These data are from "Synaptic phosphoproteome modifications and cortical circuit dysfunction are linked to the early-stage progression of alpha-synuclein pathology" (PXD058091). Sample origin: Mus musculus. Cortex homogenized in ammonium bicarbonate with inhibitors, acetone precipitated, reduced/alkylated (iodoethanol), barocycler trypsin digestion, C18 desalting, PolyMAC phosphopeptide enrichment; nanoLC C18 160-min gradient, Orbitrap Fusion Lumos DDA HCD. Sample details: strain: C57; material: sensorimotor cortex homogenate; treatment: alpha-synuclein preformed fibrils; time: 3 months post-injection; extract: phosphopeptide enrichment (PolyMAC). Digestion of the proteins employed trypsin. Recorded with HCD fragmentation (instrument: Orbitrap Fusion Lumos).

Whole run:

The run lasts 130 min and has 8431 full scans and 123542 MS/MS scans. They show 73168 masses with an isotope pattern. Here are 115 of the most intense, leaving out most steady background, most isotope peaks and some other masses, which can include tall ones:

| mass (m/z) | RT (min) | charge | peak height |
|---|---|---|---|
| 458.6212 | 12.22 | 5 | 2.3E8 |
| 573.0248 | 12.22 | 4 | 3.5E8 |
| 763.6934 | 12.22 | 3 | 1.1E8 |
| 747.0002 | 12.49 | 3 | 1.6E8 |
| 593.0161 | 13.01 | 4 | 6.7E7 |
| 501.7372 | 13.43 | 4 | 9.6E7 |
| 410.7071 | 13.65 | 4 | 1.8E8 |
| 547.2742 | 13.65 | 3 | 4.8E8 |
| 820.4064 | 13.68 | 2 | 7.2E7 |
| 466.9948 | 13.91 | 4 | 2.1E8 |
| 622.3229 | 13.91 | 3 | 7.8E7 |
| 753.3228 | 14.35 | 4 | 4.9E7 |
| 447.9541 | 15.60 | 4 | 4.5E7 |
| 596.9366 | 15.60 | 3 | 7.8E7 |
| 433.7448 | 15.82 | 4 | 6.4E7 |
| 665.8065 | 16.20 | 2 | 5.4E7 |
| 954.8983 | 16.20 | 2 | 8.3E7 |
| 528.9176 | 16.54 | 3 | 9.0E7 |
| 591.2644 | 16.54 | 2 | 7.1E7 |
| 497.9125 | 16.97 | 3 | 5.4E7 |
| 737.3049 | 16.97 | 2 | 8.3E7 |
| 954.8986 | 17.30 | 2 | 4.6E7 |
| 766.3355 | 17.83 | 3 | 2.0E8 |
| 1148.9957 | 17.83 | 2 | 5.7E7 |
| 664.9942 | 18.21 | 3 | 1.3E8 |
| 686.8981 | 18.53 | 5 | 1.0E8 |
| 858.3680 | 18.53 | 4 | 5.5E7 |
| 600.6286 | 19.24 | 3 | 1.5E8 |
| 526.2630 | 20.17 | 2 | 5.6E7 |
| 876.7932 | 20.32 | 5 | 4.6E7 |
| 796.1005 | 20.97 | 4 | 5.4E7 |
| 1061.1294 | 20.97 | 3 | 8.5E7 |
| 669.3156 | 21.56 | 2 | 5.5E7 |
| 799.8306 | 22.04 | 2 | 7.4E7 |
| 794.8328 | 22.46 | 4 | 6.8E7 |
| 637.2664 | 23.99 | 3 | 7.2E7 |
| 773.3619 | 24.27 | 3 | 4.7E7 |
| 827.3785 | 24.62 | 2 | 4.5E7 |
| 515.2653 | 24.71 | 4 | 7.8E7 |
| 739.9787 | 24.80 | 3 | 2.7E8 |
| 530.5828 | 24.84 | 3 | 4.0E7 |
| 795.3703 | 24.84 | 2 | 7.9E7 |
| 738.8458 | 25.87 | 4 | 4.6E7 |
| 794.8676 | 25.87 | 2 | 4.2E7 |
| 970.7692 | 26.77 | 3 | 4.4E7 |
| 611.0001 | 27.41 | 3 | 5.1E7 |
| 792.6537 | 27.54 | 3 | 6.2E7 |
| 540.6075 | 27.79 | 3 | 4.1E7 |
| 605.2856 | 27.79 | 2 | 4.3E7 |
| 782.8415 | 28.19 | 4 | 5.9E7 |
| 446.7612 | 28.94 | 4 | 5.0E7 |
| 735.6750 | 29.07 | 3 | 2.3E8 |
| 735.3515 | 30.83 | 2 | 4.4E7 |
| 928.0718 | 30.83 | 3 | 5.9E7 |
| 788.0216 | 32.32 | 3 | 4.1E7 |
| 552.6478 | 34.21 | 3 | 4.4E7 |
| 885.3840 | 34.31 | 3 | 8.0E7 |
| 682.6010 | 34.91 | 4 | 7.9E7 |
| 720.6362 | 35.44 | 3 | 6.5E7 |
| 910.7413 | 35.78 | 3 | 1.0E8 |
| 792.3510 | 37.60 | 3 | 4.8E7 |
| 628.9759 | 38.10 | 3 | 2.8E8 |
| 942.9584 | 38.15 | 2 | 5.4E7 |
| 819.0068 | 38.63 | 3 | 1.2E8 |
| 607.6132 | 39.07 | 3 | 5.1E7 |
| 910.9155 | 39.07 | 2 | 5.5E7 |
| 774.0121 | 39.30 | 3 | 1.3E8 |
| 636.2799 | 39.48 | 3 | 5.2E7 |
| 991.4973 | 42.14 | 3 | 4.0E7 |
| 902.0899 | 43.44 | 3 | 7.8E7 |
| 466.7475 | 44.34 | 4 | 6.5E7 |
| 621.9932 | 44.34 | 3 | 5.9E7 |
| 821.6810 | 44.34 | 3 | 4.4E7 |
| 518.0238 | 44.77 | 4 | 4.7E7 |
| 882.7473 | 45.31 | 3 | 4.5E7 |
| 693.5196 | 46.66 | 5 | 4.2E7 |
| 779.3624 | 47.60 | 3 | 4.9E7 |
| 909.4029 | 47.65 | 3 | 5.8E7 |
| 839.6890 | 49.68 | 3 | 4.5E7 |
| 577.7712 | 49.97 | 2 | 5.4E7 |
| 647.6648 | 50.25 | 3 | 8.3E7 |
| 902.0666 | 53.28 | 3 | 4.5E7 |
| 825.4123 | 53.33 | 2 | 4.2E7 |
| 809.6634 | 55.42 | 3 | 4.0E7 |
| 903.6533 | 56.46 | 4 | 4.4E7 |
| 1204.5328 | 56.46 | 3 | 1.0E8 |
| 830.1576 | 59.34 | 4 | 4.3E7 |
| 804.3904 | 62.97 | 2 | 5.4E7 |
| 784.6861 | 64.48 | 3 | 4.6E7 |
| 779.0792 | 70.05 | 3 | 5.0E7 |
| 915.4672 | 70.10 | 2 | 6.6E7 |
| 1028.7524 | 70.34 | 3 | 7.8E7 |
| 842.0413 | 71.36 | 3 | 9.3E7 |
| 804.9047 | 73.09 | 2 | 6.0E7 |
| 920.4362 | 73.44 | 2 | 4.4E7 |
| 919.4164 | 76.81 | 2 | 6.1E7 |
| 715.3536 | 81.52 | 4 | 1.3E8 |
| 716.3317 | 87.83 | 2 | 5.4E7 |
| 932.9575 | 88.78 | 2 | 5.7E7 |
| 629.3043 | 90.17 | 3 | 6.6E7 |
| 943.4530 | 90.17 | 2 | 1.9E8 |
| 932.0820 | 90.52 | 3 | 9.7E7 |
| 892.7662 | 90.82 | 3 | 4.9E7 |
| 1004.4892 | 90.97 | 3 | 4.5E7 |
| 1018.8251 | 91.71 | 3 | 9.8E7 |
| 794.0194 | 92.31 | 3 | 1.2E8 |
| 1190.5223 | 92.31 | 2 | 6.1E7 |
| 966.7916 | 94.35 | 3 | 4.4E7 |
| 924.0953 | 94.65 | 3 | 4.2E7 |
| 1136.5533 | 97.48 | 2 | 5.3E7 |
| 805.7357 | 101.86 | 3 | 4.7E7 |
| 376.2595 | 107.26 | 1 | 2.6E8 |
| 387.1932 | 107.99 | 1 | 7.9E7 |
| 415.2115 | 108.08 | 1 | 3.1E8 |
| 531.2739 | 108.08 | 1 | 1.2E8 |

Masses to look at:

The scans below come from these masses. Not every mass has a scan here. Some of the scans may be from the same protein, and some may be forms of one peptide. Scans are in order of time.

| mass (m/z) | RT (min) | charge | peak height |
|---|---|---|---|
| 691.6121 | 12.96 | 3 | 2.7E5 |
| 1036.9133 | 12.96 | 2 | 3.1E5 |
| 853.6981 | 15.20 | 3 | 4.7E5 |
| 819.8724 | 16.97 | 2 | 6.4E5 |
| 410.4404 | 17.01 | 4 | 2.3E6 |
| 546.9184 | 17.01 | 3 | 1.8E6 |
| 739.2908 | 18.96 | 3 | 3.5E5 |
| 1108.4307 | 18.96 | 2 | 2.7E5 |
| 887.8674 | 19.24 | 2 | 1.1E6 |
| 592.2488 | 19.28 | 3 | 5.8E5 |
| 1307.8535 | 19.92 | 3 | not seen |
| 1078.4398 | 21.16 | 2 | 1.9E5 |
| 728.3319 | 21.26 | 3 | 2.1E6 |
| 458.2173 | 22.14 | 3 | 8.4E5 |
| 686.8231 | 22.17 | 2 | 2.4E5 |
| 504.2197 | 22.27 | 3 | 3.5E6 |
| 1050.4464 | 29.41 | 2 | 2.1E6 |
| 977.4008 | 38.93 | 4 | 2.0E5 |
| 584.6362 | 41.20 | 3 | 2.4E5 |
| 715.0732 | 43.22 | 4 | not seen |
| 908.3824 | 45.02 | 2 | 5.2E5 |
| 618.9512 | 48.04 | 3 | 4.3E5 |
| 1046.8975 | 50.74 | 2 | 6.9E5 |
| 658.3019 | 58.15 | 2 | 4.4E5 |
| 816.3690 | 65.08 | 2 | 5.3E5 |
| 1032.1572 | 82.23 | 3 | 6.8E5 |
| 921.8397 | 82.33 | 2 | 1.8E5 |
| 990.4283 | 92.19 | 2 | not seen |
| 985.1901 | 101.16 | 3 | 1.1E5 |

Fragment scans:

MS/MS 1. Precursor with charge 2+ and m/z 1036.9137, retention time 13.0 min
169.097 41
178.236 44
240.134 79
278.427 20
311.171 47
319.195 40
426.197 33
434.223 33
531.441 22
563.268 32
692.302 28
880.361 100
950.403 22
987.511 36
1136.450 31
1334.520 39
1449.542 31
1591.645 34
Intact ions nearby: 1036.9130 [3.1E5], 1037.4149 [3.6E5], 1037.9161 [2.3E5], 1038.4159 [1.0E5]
ID: SKPAAADS(ph)EGEEEEEDTAK
Certainty: 98%
Assignments: 169.097 (PA internal) | 240.134 (PAA internal) | 311.171 (PAAA internal) | 319.195 (y_3) | 426.197 (PAAAD internal) | 434.223 (y_4) | 563.268 (y_5) | 692.302 (y_6) | 880.361 (y_17-H3PO4(2+)) | 950.403 (y_8) | 1136.450 (y_10) | 1334.520 (y_12-H3PO4) | 1449.542 (y_13-H3PO4) | 1591.645 (y_15-H3PO4)

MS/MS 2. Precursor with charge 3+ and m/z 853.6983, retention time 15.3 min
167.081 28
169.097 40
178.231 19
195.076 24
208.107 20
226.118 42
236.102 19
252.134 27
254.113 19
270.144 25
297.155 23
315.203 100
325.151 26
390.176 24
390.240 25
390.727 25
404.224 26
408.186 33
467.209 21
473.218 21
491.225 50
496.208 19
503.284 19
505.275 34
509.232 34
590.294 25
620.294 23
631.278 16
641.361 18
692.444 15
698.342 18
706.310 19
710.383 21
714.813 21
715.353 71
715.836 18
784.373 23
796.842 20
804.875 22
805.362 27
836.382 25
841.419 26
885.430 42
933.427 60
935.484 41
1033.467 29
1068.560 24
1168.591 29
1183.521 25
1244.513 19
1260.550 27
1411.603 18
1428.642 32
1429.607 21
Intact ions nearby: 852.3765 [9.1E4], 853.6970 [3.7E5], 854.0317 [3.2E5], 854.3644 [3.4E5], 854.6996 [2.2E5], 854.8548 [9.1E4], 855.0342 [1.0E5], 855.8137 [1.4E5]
ID: KLAAGAES(ph)PQPASGNS(ph)PSEDDRSK
Certainty: 80%
Also possible: KLAAGAES(ph)PQPAS(ph)GNSPSEDDRSK (confidence 10%)
The doubt is over which residue is modified.
Assignments for the leading candidate: 297.155 (QPA internal) | 390.240 (y_3) | 404.224 (b_9-H3PO4(2+)) | 467.209 (y_8(2+)) | 505.275 (y_4) | 620.294 (y_5) | 641.361 (b_7) | 710.383 (b_8-H3PO4) | 714.813 (y_14-H3PO4(2+)) | 836.382 (y_7) | 933.427 (y_8) | 935.484 (b_10-H3PO4) | 1033.467 (b_10) | 1260.550 (y_12-H3PO4) | 1428.642 (y_14-H3PO4)

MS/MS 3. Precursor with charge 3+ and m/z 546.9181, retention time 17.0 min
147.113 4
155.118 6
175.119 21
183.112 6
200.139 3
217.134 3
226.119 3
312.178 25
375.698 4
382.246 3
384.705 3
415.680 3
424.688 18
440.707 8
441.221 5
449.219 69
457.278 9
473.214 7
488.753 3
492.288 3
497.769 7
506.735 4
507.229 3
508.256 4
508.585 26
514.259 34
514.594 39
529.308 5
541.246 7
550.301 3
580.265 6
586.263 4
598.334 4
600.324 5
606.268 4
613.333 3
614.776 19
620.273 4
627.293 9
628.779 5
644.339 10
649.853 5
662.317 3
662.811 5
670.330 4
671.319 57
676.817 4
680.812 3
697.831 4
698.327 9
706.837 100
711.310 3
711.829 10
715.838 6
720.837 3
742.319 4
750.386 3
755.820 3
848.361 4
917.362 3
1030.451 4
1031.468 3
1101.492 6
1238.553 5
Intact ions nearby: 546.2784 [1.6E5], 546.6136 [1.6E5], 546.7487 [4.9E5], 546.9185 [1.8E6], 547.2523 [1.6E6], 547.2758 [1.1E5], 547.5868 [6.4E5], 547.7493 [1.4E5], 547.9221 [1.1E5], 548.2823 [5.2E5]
ID: KALS(ph)FDNRGEEHR
Certainty: 99%
Assignments: 175.119 (y_1) | 183.112 (b_2-NH3) | 200.139 (b_2) | 312.178 (y_2) | 382.246 (b_4-H3PO4) | 440.707 (y_7-NH3(2+)) | 441.221 (y_3) | 449.219 (y_7(2+)) | 506.735 (b_8(2+)) | 514.259 (precursor-H3PO4(3+)) | 514.594 (precursor-H3PO4(3+)+i) | 529.308 (b_5-H3PO4) | 541.246 (precursor-NH3(3+)) | 580.265 (y_9(2+)) | 614.776 (y_10-H3PO4(2+)) | 627.293 (b_5) | 644.339 (b_6-H3PO4) | 671.319 (y_11-H3PO4(2+)) | 706.837 (y_12-H3PO4(2+)) | 742.319 (b_6) | 755.820 (y_12(2+))

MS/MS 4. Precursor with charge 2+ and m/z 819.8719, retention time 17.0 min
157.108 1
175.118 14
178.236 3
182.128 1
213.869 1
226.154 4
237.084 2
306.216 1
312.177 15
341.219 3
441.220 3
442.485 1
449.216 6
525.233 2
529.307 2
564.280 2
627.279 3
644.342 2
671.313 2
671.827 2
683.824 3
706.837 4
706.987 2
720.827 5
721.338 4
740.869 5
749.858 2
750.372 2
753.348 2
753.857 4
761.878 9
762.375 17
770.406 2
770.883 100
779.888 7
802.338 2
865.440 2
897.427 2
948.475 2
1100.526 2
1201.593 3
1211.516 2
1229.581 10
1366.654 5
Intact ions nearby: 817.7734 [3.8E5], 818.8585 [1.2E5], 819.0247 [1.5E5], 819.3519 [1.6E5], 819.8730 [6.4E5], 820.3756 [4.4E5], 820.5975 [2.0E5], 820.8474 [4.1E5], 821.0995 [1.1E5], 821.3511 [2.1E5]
Same neutral mass as scan 3, in a different charge state and at about the same time. Shared peaks include scan 3's y_1, y_2, y_3 and y_7(2+).
ID: KALS(ph)FDNRGEEHR
Certainty: 99%
Assignments: 157.108 (y_1-H2O) | 175.118 (y_1) | 182.128 (b_2-H2O) | 312.177 (y_2) | 441.220 (y_3) | 449.216 (y_7(2+)) | 529.307 (b_5-H3PO4) | 644.342 (b_6-H3PO4) | 671.313 (y_11-H3PO4(2+)) | 683.824 (b_12-H3PO4(2+)) | 706.837 (y_12-H3PO4(2+)) | 770.883 (precursor-H3PO4(2+)) | 897.427 (y_7) | 1229.581 (b_11-H3PO4) | 1366.654 (b_12-H3PO4)

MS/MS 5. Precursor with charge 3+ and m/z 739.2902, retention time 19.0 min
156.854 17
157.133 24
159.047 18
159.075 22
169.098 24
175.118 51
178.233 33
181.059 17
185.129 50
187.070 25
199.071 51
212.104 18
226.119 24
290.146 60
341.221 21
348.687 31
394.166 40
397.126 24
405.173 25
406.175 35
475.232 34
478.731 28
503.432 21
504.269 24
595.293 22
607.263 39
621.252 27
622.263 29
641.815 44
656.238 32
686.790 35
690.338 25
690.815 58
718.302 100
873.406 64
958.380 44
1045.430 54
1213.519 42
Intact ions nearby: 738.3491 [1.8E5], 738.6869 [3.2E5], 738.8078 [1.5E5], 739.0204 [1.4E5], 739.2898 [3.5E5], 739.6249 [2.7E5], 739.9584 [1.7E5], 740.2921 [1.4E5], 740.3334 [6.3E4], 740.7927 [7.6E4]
ID: LAAGAES(ph)PQPASGNS(ph)PSEDDR
Certainty: 99%
Assignments: 157.133 (a_2) | 159.075 (AS internal) | 169.098 (PA internal) | 175.118 (y_1) | 185.129 (b_2) | 226.119 (PQ internal) | 290.146 (y_2) | 394.166 (y_7-H3PO4(2+)) | 405.173 (y_3) | 607.263 (y_12-H3PO4(2+)) | 621.252 (y_5) | 718.302 (y_6) | 958.380 (y_9-H3PO4) | 1213.519 (y_12-H3PO4)

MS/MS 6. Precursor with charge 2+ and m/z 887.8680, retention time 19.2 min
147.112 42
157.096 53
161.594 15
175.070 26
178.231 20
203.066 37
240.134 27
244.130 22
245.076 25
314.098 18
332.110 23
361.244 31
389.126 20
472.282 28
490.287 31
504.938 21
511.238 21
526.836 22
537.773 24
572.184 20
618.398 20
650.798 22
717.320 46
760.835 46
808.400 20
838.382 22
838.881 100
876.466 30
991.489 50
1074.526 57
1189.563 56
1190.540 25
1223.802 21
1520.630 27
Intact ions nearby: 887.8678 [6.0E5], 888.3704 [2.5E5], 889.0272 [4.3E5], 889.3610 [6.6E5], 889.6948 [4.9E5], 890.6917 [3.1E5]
ID: GVSDEDT(ph)DEEKETLK
Certainty: 99%
Assignments: 147.112 (y_1) | 157.096 (b_2) | 175.070 (SD-CO internal) | 203.066 (SD internal) | 244.130 (b_3) | 245.076 (DE internal) | 314.098 (SDE-H2O internal) | 332.110 (SDE internal) | 361.244 (y_3) | 472.282 (y_4-H2O) | 490.287 (y_4) | 537.773 (y_9-H3PO4(2+)) | 717.320 (y_12-H3PO4(2+)) | 760.835 (y_13-H3PO4(2+)) | 838.881 (precursor-H3PO4(2+)) | 876.466 (y_7) | 991.489 (y_8) | 1074.526 (y_9-H3PO4) | 1189.563 (y_10-H3PO4)

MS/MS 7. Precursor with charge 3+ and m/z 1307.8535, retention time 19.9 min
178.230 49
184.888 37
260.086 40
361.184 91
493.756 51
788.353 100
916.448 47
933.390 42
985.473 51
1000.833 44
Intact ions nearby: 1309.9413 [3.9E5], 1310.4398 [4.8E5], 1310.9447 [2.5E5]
ID: SGDET(ph)PGSEAPGDKAVEEQGDDQDSEKS(ph)KPAGSDGER
Certainty: 15%
Also possible: SGDET(ph)PGSEAPGDKAVEEQGDDQDS(ph)EKSKPAGSDGER (confidence 10%); SGDET(ph)PGS(ph)EAPGDKAVEEQGDDQDSEKSKPAGSDGER (confidence 10%); SGDETPGS(ph)EAPGDKAVEEQGDDQDSEKS(ph)KPAGSDGER (confidence 10%); something else (confidence 55%)
The doubt is over which residue is modified.
Assignments for the leading candidate: 260.086 (b_3) | 361.184 (y_3) | 788.353 (y_8) | 916.448 (y_9) | 985.473 (y_10-H3PO4)

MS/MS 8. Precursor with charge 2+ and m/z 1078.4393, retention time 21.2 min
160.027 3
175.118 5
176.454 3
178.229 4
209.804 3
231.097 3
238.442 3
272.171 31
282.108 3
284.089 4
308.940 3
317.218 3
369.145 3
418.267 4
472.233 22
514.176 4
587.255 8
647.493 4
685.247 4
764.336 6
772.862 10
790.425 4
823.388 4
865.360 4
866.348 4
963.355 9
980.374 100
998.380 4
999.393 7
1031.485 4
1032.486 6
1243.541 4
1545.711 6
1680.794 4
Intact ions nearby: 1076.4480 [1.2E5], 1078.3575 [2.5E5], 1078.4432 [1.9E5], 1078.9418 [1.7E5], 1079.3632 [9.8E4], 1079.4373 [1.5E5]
ID: (pyro)-QGDETPSTNNGS(ph)DDEKTGLK
Certainty: 70%
Also possible: (pyro)-QGDETPS(ph)TNNGSDDEKTGLK (confidence 10%); (pyro)-QGDETPST(ph)NNGSDDEKTGLK (confidence 5%)
The doubt is over which residue is modified.
Assignments for the leading candidate: 284.089 (b_3) | 317.218 (y_3) | 418.267 (y_4) | 514.176 (b_5) | 772.862 (y_15-H3PO4(2+)) | 790.425 (y_7) | 823.388 (y_16-H3PO4(2+)) | 1031.485 (y_10-H3PO4) | 1032.486 (y_10-H3PO4+i) | 1243.541 (y_11)

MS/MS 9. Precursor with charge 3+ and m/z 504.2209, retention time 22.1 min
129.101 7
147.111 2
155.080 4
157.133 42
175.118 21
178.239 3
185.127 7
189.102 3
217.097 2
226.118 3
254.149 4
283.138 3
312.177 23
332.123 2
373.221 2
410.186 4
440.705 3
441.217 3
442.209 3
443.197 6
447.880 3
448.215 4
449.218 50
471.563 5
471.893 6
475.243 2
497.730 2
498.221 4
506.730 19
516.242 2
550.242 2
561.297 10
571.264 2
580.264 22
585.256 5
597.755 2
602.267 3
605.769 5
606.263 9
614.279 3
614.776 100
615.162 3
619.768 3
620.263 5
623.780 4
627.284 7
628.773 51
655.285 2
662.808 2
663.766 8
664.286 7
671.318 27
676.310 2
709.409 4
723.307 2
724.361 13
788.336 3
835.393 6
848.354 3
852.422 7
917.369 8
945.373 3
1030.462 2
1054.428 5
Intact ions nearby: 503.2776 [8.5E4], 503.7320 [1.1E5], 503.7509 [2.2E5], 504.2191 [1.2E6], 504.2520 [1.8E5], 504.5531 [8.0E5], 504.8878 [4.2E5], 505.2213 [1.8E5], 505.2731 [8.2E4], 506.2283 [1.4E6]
Against scan 4, the neutral mass is about 128.09 Da lighter. Recurring here: that scan's y_1, y_2, y_3 and y_7(2+).
ID: ALS(ph)FDNRGEEHR
Certainty: 99%
Assignments: 157.133 (a_2) | 175.118 (y_1) | 185.127 (b_2) | 254.149 (b_3-H3PO4) | 312.177 (y_2) | 440.705 (y_7-NH3(2+)) | 441.217 (y_3) | 443.197 (DNRG internal) | 449.218 (y_7(2+)) | 471.563 (precursor-H3PO4(3+)) | 471.893 (precursor-H3PO4(3+)+i) | 497.730 (y_8-H2O(2+)) | 498.221 (precursor-H2O(3+)) | 506.730 (y_8(2+)) | 516.242 (b_5-H3PO4) | 571.264 (y_9-H2O(2+)) | 580.264 (y_9(2+)) | 614.776 (y_10-H3PO4(2+)) | 627.284 (y_5) | 663.766 (y_10(2+)) | 671.318 (y_11-H3PO4(2+))

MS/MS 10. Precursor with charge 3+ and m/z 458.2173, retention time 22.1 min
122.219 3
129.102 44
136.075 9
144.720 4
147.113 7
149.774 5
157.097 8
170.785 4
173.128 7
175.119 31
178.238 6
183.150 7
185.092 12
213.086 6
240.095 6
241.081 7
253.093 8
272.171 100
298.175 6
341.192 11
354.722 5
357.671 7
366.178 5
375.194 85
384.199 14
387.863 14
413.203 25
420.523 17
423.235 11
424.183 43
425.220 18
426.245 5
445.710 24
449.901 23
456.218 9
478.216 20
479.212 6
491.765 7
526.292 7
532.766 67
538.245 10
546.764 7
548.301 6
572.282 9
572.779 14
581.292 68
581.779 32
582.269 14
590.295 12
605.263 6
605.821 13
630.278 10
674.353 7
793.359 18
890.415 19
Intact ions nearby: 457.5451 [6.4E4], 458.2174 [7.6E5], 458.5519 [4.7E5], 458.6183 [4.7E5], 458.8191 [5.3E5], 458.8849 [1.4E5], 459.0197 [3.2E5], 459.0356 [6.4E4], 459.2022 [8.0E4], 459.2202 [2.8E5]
ID: LPSLDHRDS(ph)PR
Certainty: 99%
Assignments: 157.097 (PS-CO internal) | 175.119 (y_1) | 183.150 (a_2) | 185.092 (PS internal) | 253.093 (DH internal) | 272.171 (y_2) | 298.175 (b_3) | 341.192 (y_3-H3PO4) | 366.178 (LDH internal) | 375.194 (y_6-H3PO4(2+)) | 413.203 (PSLD internal) | 420.523 (y_10(3+)) | 424.183 (y_6(2+)) | 456.218 (y_4-H3PO4) | 526.292 (b_5) | 532.766 (y_9-H3PO4(2+)) | 538.245 (y_8(2+)) | 581.292 (y_10-H3PO4(2+)) | 630.278 (y_10(2+))

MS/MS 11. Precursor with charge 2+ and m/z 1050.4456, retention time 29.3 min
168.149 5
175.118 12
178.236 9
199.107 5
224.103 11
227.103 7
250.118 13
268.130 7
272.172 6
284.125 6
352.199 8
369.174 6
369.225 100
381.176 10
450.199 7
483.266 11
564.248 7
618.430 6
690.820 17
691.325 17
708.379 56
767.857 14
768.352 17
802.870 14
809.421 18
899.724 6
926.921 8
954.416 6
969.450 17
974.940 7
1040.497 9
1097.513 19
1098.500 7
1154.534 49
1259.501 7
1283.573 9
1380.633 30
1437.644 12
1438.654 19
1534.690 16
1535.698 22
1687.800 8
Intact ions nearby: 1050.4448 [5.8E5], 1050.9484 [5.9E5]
ID: (ac)-AS(ph)PTSPGPEGGAC(cam)TPQNPPR
Certainty: 60%
Also possible: (ac)-ASPTS(ph)PGPEGGAC(cam)TPQNPPR (confidence 30%); (ac)-ASPT(ph)SPGPEGGAC(cam)TPQNPPR (confidence 10%)
The doubt is over which residue is modified.
Assignments for the leading candidate: 175.118 (y_1) | 199.107 (PT internal) | 227.103 (PE internal) | 272.172 (y_2) | 284.125 (GPE internal) | 352.199 (y_3-NH3) | 369.225 (y_3) | 381.176 (b_4-H3PO4) | 483.266 (y_4) | 690.820 (y_13(2+)) | 691.325 (y_13(2+)+i) | 708.379 (y_6) | 767.857 (y_15(2+)) | 768.352 (y_15(2+)+i) | 802.870 (y_16-NH3(2+)) | 809.421 (y_7) | 969.450 (y_8) | 1040.497 (y_9) | 1097.513 (y_10) | 1154.534 (y_11) | 1283.573 (y_12) | 1380.633 (y_13) | 1437.644 (y_14) | 1438.654 (y_14+i) | 1534.690 (y_15) | 1535.698 (y_15+i)

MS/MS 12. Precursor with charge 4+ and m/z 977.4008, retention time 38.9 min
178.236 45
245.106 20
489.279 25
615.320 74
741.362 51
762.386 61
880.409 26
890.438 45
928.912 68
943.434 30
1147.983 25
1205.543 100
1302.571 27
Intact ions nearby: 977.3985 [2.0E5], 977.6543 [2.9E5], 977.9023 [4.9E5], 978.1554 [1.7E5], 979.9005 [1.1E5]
ID: RVNSSAFQEADIVSS(ph)KDSGHGDS(ph)EQGDSDHDVTNR
Certainty: 10%
Also possible: RVNSSAFQEADIVSSKDS(ph)GHGDS(ph)EQGDSDHDVTNR (confidence 10%); RVNSSAFQEADIVS(ph)SKDSGHGDS(ph)EQGDSDHDVTNR (confidence 10%); RVNSSAFQEADIVSS(ph)KDS(ph)GHGDSEQGDSDHDVTNR (confidence 10%); something else (confidence 60%)
The doubt is over which residue is modified.
Assignments for the leading candidate: 489.279 (y_4) | 615.320 (b_6) | 741.362 (y_6) | 762.386 (b_7) | 890.438 (b_8) | 943.434 (y_8) | 1205.543 (b_11)

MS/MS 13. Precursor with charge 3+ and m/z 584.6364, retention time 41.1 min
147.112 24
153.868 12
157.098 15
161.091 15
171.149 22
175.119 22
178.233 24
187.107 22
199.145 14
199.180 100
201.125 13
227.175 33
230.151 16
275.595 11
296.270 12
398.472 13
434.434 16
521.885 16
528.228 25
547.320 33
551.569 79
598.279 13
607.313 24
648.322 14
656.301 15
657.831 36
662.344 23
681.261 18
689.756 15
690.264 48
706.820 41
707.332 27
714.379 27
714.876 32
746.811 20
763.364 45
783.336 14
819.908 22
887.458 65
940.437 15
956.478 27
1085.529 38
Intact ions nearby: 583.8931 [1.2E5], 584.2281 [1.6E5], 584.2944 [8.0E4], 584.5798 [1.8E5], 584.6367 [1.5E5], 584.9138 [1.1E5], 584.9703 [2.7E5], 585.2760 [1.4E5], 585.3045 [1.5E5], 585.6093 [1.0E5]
ID: ILITKES(ph)PQDSAITR
Certainty: 99%
Assignments: 175.119 (y_1) | 199.180 (a_2) | 227.175 (b_2) | 230.151 (TK internal) | 547.320 (y_5) | 607.313 (y_11-H3PO4(2+)) | 656.301 (y_11(2+)) | 657.831 (y_12-H3PO4(2+)) | 662.344 (y_6) | 706.820 (y_12(2+)) | 714.379 (y_13-H3PO4(2+)) | 714.876 (y_13-H3PO4(2+)+i) | 763.364 (y_13(2+)) | 819.908 (y_14(2+)) | 887.458 (y_8) | 956.478 (y_9-H3PO4) | 1085.529 (y_10-H3PO4)

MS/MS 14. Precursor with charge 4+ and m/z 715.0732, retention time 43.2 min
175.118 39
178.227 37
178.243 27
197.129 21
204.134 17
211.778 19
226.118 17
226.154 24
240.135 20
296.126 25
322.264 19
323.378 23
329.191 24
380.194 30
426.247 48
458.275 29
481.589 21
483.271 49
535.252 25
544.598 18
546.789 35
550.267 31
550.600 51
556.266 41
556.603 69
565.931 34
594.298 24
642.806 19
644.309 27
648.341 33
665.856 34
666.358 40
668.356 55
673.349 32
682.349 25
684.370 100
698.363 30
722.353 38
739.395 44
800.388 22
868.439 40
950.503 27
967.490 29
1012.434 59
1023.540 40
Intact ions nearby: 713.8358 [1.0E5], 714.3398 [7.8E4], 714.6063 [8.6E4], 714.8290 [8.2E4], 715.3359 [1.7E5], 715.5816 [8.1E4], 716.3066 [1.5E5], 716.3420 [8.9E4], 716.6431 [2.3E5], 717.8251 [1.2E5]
ID: ELHYGREESGEQLS(ph)PPVEAGQGPPGR via the M+1 peak
Certainty: 65%
Also possible: ELHYGREES(ph)GEQLSPPVEAGQGPPGR via the M+1 peak (confidence 20%); something else (confidence 15%)
The doubt is over which residue is modified.
Assignments for the leading candidate: 175.118 (y_1) | 329.191 (y_3) | 380.194 (b_3) | 426.247 (y_4) | 483.271 (y_5) | 594.298 (y_6-NH3) | 668.356 (y_7) | 722.353 (y_8-NH3) | 739.395 (y_8) | 868.439 (y_9) | 967.490 (y_10)

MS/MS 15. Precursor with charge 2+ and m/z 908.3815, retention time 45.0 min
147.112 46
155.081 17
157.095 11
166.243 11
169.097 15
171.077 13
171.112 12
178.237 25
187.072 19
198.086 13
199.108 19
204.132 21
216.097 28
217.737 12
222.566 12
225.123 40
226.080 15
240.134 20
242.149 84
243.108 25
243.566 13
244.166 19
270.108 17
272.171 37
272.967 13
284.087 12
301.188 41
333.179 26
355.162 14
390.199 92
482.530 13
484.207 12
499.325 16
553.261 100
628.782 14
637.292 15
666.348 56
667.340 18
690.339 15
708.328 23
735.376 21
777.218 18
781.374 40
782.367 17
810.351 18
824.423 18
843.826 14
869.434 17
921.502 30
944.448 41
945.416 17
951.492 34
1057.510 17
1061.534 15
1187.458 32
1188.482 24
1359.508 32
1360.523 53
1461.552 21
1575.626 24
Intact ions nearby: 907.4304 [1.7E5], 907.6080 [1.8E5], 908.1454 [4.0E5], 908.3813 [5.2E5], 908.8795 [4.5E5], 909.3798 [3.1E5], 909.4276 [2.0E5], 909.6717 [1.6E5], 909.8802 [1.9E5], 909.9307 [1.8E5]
ID: IQNTGDY(ph)YDLYGGEK
Certainty: 90%
Also possible: IQNT(ph)GDYYDLYGGEK (confidence 5%)
The doubt is over which residue is modified.
Assignments for the leading candidate: 147.112 (y_1) | 225.123 (b_2-NH3) | 242.149 (b_2) | 333.179 (y_3) | 390.199 (y_4) | 553.261 (y_5) | 666.348 (y_6) | 781.374 (y_7) | 944.448 (y_8) | 1187.458 (y_9) | 1359.508 (y_11)

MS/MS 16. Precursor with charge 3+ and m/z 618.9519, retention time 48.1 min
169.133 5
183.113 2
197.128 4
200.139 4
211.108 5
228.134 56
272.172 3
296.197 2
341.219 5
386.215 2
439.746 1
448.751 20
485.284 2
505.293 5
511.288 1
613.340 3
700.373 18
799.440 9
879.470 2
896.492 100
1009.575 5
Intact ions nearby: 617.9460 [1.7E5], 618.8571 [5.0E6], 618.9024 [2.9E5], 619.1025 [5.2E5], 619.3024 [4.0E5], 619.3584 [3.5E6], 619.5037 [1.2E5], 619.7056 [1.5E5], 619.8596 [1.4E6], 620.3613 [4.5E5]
ID: QVNIVGT(ph)S(ph)PPSQPSRK
Certainty: 40%
Also possible: something else (confidence 60%)
Assignments: 200.139 (a_2) | 211.108 (b_2-NH3) | 228.134 (b_2) | 439.746 (y_8-H2O(2+)) | 448.751 (y_8(2+)) | 799.440 (y_7) | 879.470 (y_8-NH3) | 896.492 (y_8)
Further peaks fit a co-eluting peptide: LNIPVSQVNPR, charge 2, m/z 618.86; its peaks: 272.172 (y_2) | 341.219 (b_3) | 386.215 (y_3) | 485.284 (y_4) | 613.340 (y_5) | 700.373 (y_6) | 1009.575 (y_9)

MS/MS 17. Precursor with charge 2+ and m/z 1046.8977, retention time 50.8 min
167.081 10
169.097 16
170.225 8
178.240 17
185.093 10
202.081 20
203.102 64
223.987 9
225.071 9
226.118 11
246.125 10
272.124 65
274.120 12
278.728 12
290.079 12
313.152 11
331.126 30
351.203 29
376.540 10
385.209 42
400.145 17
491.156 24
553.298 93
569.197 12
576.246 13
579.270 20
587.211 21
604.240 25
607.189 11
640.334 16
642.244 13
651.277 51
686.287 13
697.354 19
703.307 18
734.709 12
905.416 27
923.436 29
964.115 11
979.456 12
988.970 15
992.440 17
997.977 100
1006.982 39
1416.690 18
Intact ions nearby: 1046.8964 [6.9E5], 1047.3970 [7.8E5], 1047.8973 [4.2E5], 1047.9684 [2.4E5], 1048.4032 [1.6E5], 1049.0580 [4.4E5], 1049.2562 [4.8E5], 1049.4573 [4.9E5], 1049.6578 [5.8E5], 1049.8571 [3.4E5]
ID: SNEC(cam)LVSDS(ph)PEGSPALS(ph)PS
Certainty: 95%
Also possible: SNEC(cam)LVS(ph)DSPEGSPALS(ph)PS (confidence 5%)
The doubt is over which residue is modified.
Assignments for the leading candidate: 169.097 (PA internal) | 185.093 (y_2-H2O) | 202.081 (b_2) | 203.102 (y_2) | 246.125 (C(cam)L-CO internal) | 272.124 (y_3-H3PO4) | 274.120 (C(cam)L internal) | 290.079 (EC(cam) internal) | 313.152 (GSPA internal) | 331.126 (b_3) | 385.209 (y_4-H3PO4) | 491.156 (b_4) | 553.298 (y_6-H3PO4) | 576.246 (a_5) | 587.211 (b_5-NH3) | 604.240 (b_5) | 640.334 (y_7-H3PO4) | 651.277 (y_6) | 686.287 (b_6-NH3) | 697.354 (y_8-H3PO4) | 703.307 (b_6) | 923.436 (y_10-H3PO4)

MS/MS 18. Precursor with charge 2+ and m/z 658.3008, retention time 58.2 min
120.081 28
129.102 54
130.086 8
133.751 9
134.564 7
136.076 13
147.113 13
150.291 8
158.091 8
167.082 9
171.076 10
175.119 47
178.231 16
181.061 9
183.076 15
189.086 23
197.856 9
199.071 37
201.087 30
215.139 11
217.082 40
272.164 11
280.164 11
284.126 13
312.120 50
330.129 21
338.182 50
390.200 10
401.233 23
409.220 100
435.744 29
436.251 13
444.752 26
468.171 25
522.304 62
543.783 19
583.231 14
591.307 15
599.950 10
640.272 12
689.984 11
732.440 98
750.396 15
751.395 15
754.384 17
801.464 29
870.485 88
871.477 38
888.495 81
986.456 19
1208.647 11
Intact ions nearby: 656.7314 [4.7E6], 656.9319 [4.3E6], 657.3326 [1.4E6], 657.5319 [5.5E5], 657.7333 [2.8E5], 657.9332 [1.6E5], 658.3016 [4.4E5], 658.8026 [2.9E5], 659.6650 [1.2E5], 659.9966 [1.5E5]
ID: (ac)-ASESS(ph)PLLAYR
Certainty: 99%
Assignments: 136.076 (immonium Y) | 158.091 (y_1-NH3) | 175.119 (y_1) | 183.076 (b_2-H2O) | 189.086 (SE-CO internal) | 199.071 (SE-H2O internal) | 201.087 (b_2) | 217.082 (SE internal) | 312.120 (b_3-H2O) | 330.129 (b_3) | 338.182 (y_2) | 401.233 (y_7-H3PO4(2+)) | 409.220 (y_3) | 444.752 (y_8-H3PO4(2+)) | 522.304 (y_4) | 583.231 (b_6-H3PO4) | 732.440 (y_6) | 801.464 (y_7-H3PO4) | 888.495 (y_8-H3PO4)

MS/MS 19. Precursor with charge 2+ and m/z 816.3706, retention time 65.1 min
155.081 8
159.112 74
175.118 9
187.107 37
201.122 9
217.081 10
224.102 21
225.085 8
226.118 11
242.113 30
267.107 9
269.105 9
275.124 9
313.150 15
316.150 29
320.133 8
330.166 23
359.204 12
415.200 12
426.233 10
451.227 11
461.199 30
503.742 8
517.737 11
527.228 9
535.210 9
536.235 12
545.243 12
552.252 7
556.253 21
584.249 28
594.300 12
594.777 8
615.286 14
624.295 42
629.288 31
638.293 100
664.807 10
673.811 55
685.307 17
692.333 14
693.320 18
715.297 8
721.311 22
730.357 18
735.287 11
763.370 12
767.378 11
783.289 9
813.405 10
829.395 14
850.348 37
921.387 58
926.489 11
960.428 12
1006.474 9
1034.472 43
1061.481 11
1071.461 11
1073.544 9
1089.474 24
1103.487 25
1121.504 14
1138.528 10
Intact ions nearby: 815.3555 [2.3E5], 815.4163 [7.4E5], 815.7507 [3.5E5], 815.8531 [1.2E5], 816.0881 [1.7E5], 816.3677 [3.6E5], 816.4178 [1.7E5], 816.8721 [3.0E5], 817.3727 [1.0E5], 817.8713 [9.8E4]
ID: TDLMFLKPC(cam)S(ph)PSR
Certainty: 85%
Also possible: something else (confidence 15%)
Assignments: 175.118 (y_1) | 217.081 (b_2) | 330.166 (b_3) | 359.204 (y_3) | 461.199 (b_4) | 685.307 (y_6-H3PO4) | 767.378 (precursor-H3PO4(2+)) | 783.289 (y_6) | 813.405 (y_7-H3PO4) | 926.489 (y_8-H3PO4) | 1073.544 (y_9-H3PO4)

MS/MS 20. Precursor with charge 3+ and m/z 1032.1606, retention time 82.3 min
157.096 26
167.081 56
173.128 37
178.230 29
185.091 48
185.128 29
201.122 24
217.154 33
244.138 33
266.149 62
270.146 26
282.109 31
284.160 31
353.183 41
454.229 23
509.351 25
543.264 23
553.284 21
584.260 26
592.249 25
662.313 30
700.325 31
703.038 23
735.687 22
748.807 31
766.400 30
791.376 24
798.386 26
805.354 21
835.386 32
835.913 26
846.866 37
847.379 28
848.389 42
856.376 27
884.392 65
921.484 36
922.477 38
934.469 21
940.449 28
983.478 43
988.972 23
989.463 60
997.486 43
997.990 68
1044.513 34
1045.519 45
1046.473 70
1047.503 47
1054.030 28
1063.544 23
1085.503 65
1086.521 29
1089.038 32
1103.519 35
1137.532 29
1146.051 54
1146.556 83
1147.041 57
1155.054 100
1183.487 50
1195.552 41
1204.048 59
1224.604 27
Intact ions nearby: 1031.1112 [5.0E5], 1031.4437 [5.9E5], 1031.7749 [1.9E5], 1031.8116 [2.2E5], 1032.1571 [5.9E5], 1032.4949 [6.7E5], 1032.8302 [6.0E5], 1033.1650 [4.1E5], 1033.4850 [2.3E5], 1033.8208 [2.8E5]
ID: RSS(ph)KDTQYHPTDITGPLNLSDPSVSTVV
Certainty: 40%
Also possible: RSSKDT(ph)QYHPTDITGPLNLSDPSVSTVV (confidence 25%); RS(ph)SKDTQYHPTDITGPLNLSDPSVSTVV (confidence 20%)
The doubt is over which residue is modified.
Assignments for the leading candidate: 217.154 (y_2) | 244.138 (b_2) | 266.149 (PSV-H2O internal) | 284.160 (PSV internal) | 543.264 (b_9-H3PO4(2+)) | 592.249 (b_9(2+)) | 748.807 (b_12(2+)) | 805.354 (b_13(2+)) | 835.386 (b_15-H3PO4(2+)) | 846.866 (b_14-H2O(2+)) | 847.379 (b_14-NH3(2+)) | 884.392 (b_15(2+)) | 989.463 (b_17(2+)) | 997.486 (b_18-H3PO4(2+)) | 997.990 (b_18-H3PO4(2+)+i) | 1046.473 (b_18(2+)) | 1054.030 (b_19-H3PO4(2+)) | 1085.503 (b_9-H3PO4) | 1137.532 (b_20-H2O(2+)) | 1146.556 (b_20(2+)) | 1155.054 (b_21-H3PO4(2+)) | 1183.487 (b_9) | 1195.552 (b_21-NH3(2+)) | 1204.048 (b_21(2+))

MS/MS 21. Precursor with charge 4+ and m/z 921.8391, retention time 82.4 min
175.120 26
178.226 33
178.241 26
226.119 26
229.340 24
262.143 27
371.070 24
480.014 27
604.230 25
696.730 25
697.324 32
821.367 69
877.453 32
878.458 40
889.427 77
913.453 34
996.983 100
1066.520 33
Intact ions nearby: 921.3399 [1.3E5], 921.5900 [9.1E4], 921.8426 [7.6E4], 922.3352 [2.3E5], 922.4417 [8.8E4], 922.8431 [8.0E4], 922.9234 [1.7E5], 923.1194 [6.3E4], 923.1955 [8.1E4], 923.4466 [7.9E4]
ID: unknown

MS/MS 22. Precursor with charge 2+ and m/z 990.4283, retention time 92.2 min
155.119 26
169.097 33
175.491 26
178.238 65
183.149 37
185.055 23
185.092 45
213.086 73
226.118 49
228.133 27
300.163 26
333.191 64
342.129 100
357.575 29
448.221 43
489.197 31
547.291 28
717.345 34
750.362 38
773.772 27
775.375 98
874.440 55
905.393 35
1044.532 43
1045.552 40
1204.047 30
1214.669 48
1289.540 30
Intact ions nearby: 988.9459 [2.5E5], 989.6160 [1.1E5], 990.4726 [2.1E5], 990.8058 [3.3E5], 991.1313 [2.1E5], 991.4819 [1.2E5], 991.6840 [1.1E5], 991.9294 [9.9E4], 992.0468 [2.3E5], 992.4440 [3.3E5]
ID: no peptide assigned

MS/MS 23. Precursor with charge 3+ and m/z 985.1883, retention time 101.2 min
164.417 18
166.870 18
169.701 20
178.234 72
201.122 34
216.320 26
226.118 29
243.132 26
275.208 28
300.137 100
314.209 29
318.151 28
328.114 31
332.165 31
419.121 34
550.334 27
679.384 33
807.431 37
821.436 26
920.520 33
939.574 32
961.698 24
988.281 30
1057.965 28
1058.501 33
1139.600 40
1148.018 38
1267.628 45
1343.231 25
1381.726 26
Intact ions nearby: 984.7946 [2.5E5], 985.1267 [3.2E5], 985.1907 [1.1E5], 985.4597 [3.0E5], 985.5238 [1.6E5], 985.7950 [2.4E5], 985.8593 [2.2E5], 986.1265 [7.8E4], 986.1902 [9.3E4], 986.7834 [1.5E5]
ID: no confident match

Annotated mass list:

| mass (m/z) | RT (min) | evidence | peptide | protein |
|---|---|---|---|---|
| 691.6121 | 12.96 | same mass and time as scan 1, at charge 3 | SKPAAADS(ph)EGEEEEEDTAK | Abcf1 |
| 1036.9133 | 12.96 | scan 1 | SKPAAADS(ph)EGEEEEEDTAK | Abcf1 |
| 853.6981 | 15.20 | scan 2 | KLAAGAES(ph)PQPASGNS(ph)PSEDDRSK (site uncertain) | Prkce |
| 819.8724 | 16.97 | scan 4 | KALS(ph)FDNRGEEHR | Prkce |
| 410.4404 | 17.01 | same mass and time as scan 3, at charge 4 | KALS(ph)FDNRGEEHR | Prkce |
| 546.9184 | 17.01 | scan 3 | KALS(ph)FDNRGEEHR | Prkce |
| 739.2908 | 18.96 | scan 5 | LAAGAES(ph)PQPASGNS(ph)PSEDDR | Prkce |
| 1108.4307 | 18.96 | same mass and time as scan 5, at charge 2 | LAAGAES(ph)PQPASGNS(ph)PSEDDR | Prkce |
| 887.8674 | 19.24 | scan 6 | GVSDEDT(ph)DEEKETLK | Rabgap1 |
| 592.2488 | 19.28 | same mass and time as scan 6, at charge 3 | GVSDEDT(ph)DEEKETLK | Rabgap1 |
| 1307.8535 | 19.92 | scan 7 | SGDET(ph)PGSEAPGDKAVEEQGDDQDSEKS(ph)KPAGSDGER (only a guess) | Hnrnpul2, if the peptide is right |
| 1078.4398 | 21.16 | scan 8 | (pyro)-QGDETPSTNNGS(ph)DDEKTGLK (site uncertain) | Rabgap1 |
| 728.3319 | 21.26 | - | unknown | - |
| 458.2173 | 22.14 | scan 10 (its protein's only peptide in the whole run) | LPSLDHRDS(ph)PR | Arhgef17 (rests on one peptide) |
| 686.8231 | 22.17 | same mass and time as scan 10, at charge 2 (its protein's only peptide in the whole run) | LPSLDHRDS(ph)PR | Arhgef17 (rests on one peptide) |
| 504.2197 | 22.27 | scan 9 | ALS(ph)FDNRGEEHR | Prkce |
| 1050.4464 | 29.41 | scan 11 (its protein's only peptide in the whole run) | (ac)-AS(ph)PTSPGPEGGAC(cam)TPQNPPR (site uncertain) | Ank2 (rests on one peptide) |
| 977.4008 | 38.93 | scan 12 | RVNSSAFQEADIVSS(ph)KDSGHGDS(ph)EQGDSDHDVTNR (only a guess) | Pcdh10, if the peptide is right |
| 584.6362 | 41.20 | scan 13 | ILITKES(ph)PQDSAITR | Rabgap1 |
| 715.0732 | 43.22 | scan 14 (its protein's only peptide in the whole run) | ELHYGREESGEQLS(ph)PPVEAGQGPPGR via the M+1 peak (uncertain) | Zbtb16, if the peptide is right (rests on one peptide) |
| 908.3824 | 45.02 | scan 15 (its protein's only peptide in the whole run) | IQNTGDY(ph)YDLYGGEK (site uncertain) | Ptpn11 (rests on one peptide) |
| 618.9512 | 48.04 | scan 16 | QVNIVGT(ph)S(ph)PPSQPSRK (only a guess) | Sdk2, if the peptide is right |
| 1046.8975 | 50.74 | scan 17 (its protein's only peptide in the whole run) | SNEC(cam)LVSDS(ph)PEGSPALS(ph)PS (site uncertain) | Rundc3a (rests on one peptide) |
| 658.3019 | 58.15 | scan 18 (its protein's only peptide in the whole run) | (ac)-ASESS(ph)PLLAYR | Slc12a9 (rests on one peptide) |
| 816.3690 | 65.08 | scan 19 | TDLMFLKPC(cam)S(ph)PSR | Pcdh10 |
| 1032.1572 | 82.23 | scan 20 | RSS(ph)KDTQYHPTDITGPLNLSDPSVSTVV (site uncertain) | Grin1 |
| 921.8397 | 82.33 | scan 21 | unknown | - |
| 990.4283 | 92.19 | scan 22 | unknown | - |
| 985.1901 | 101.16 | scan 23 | unknown | - |

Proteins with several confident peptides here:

- Scans 2, 3, 4, 5 and 9: 4 peptides of Protein kinase C epsilon type (Prkce, P16054). These scans cover residues 322-345 and 365-377 of its 737 residues.
- Scans 6, 8 and 13: 3 peptides of Rab GTPase-activating protein 1 (Rabgap1, A2AWA9). These scans cover residues 31-50, 589-603 and 985-999 of its 1064 residues.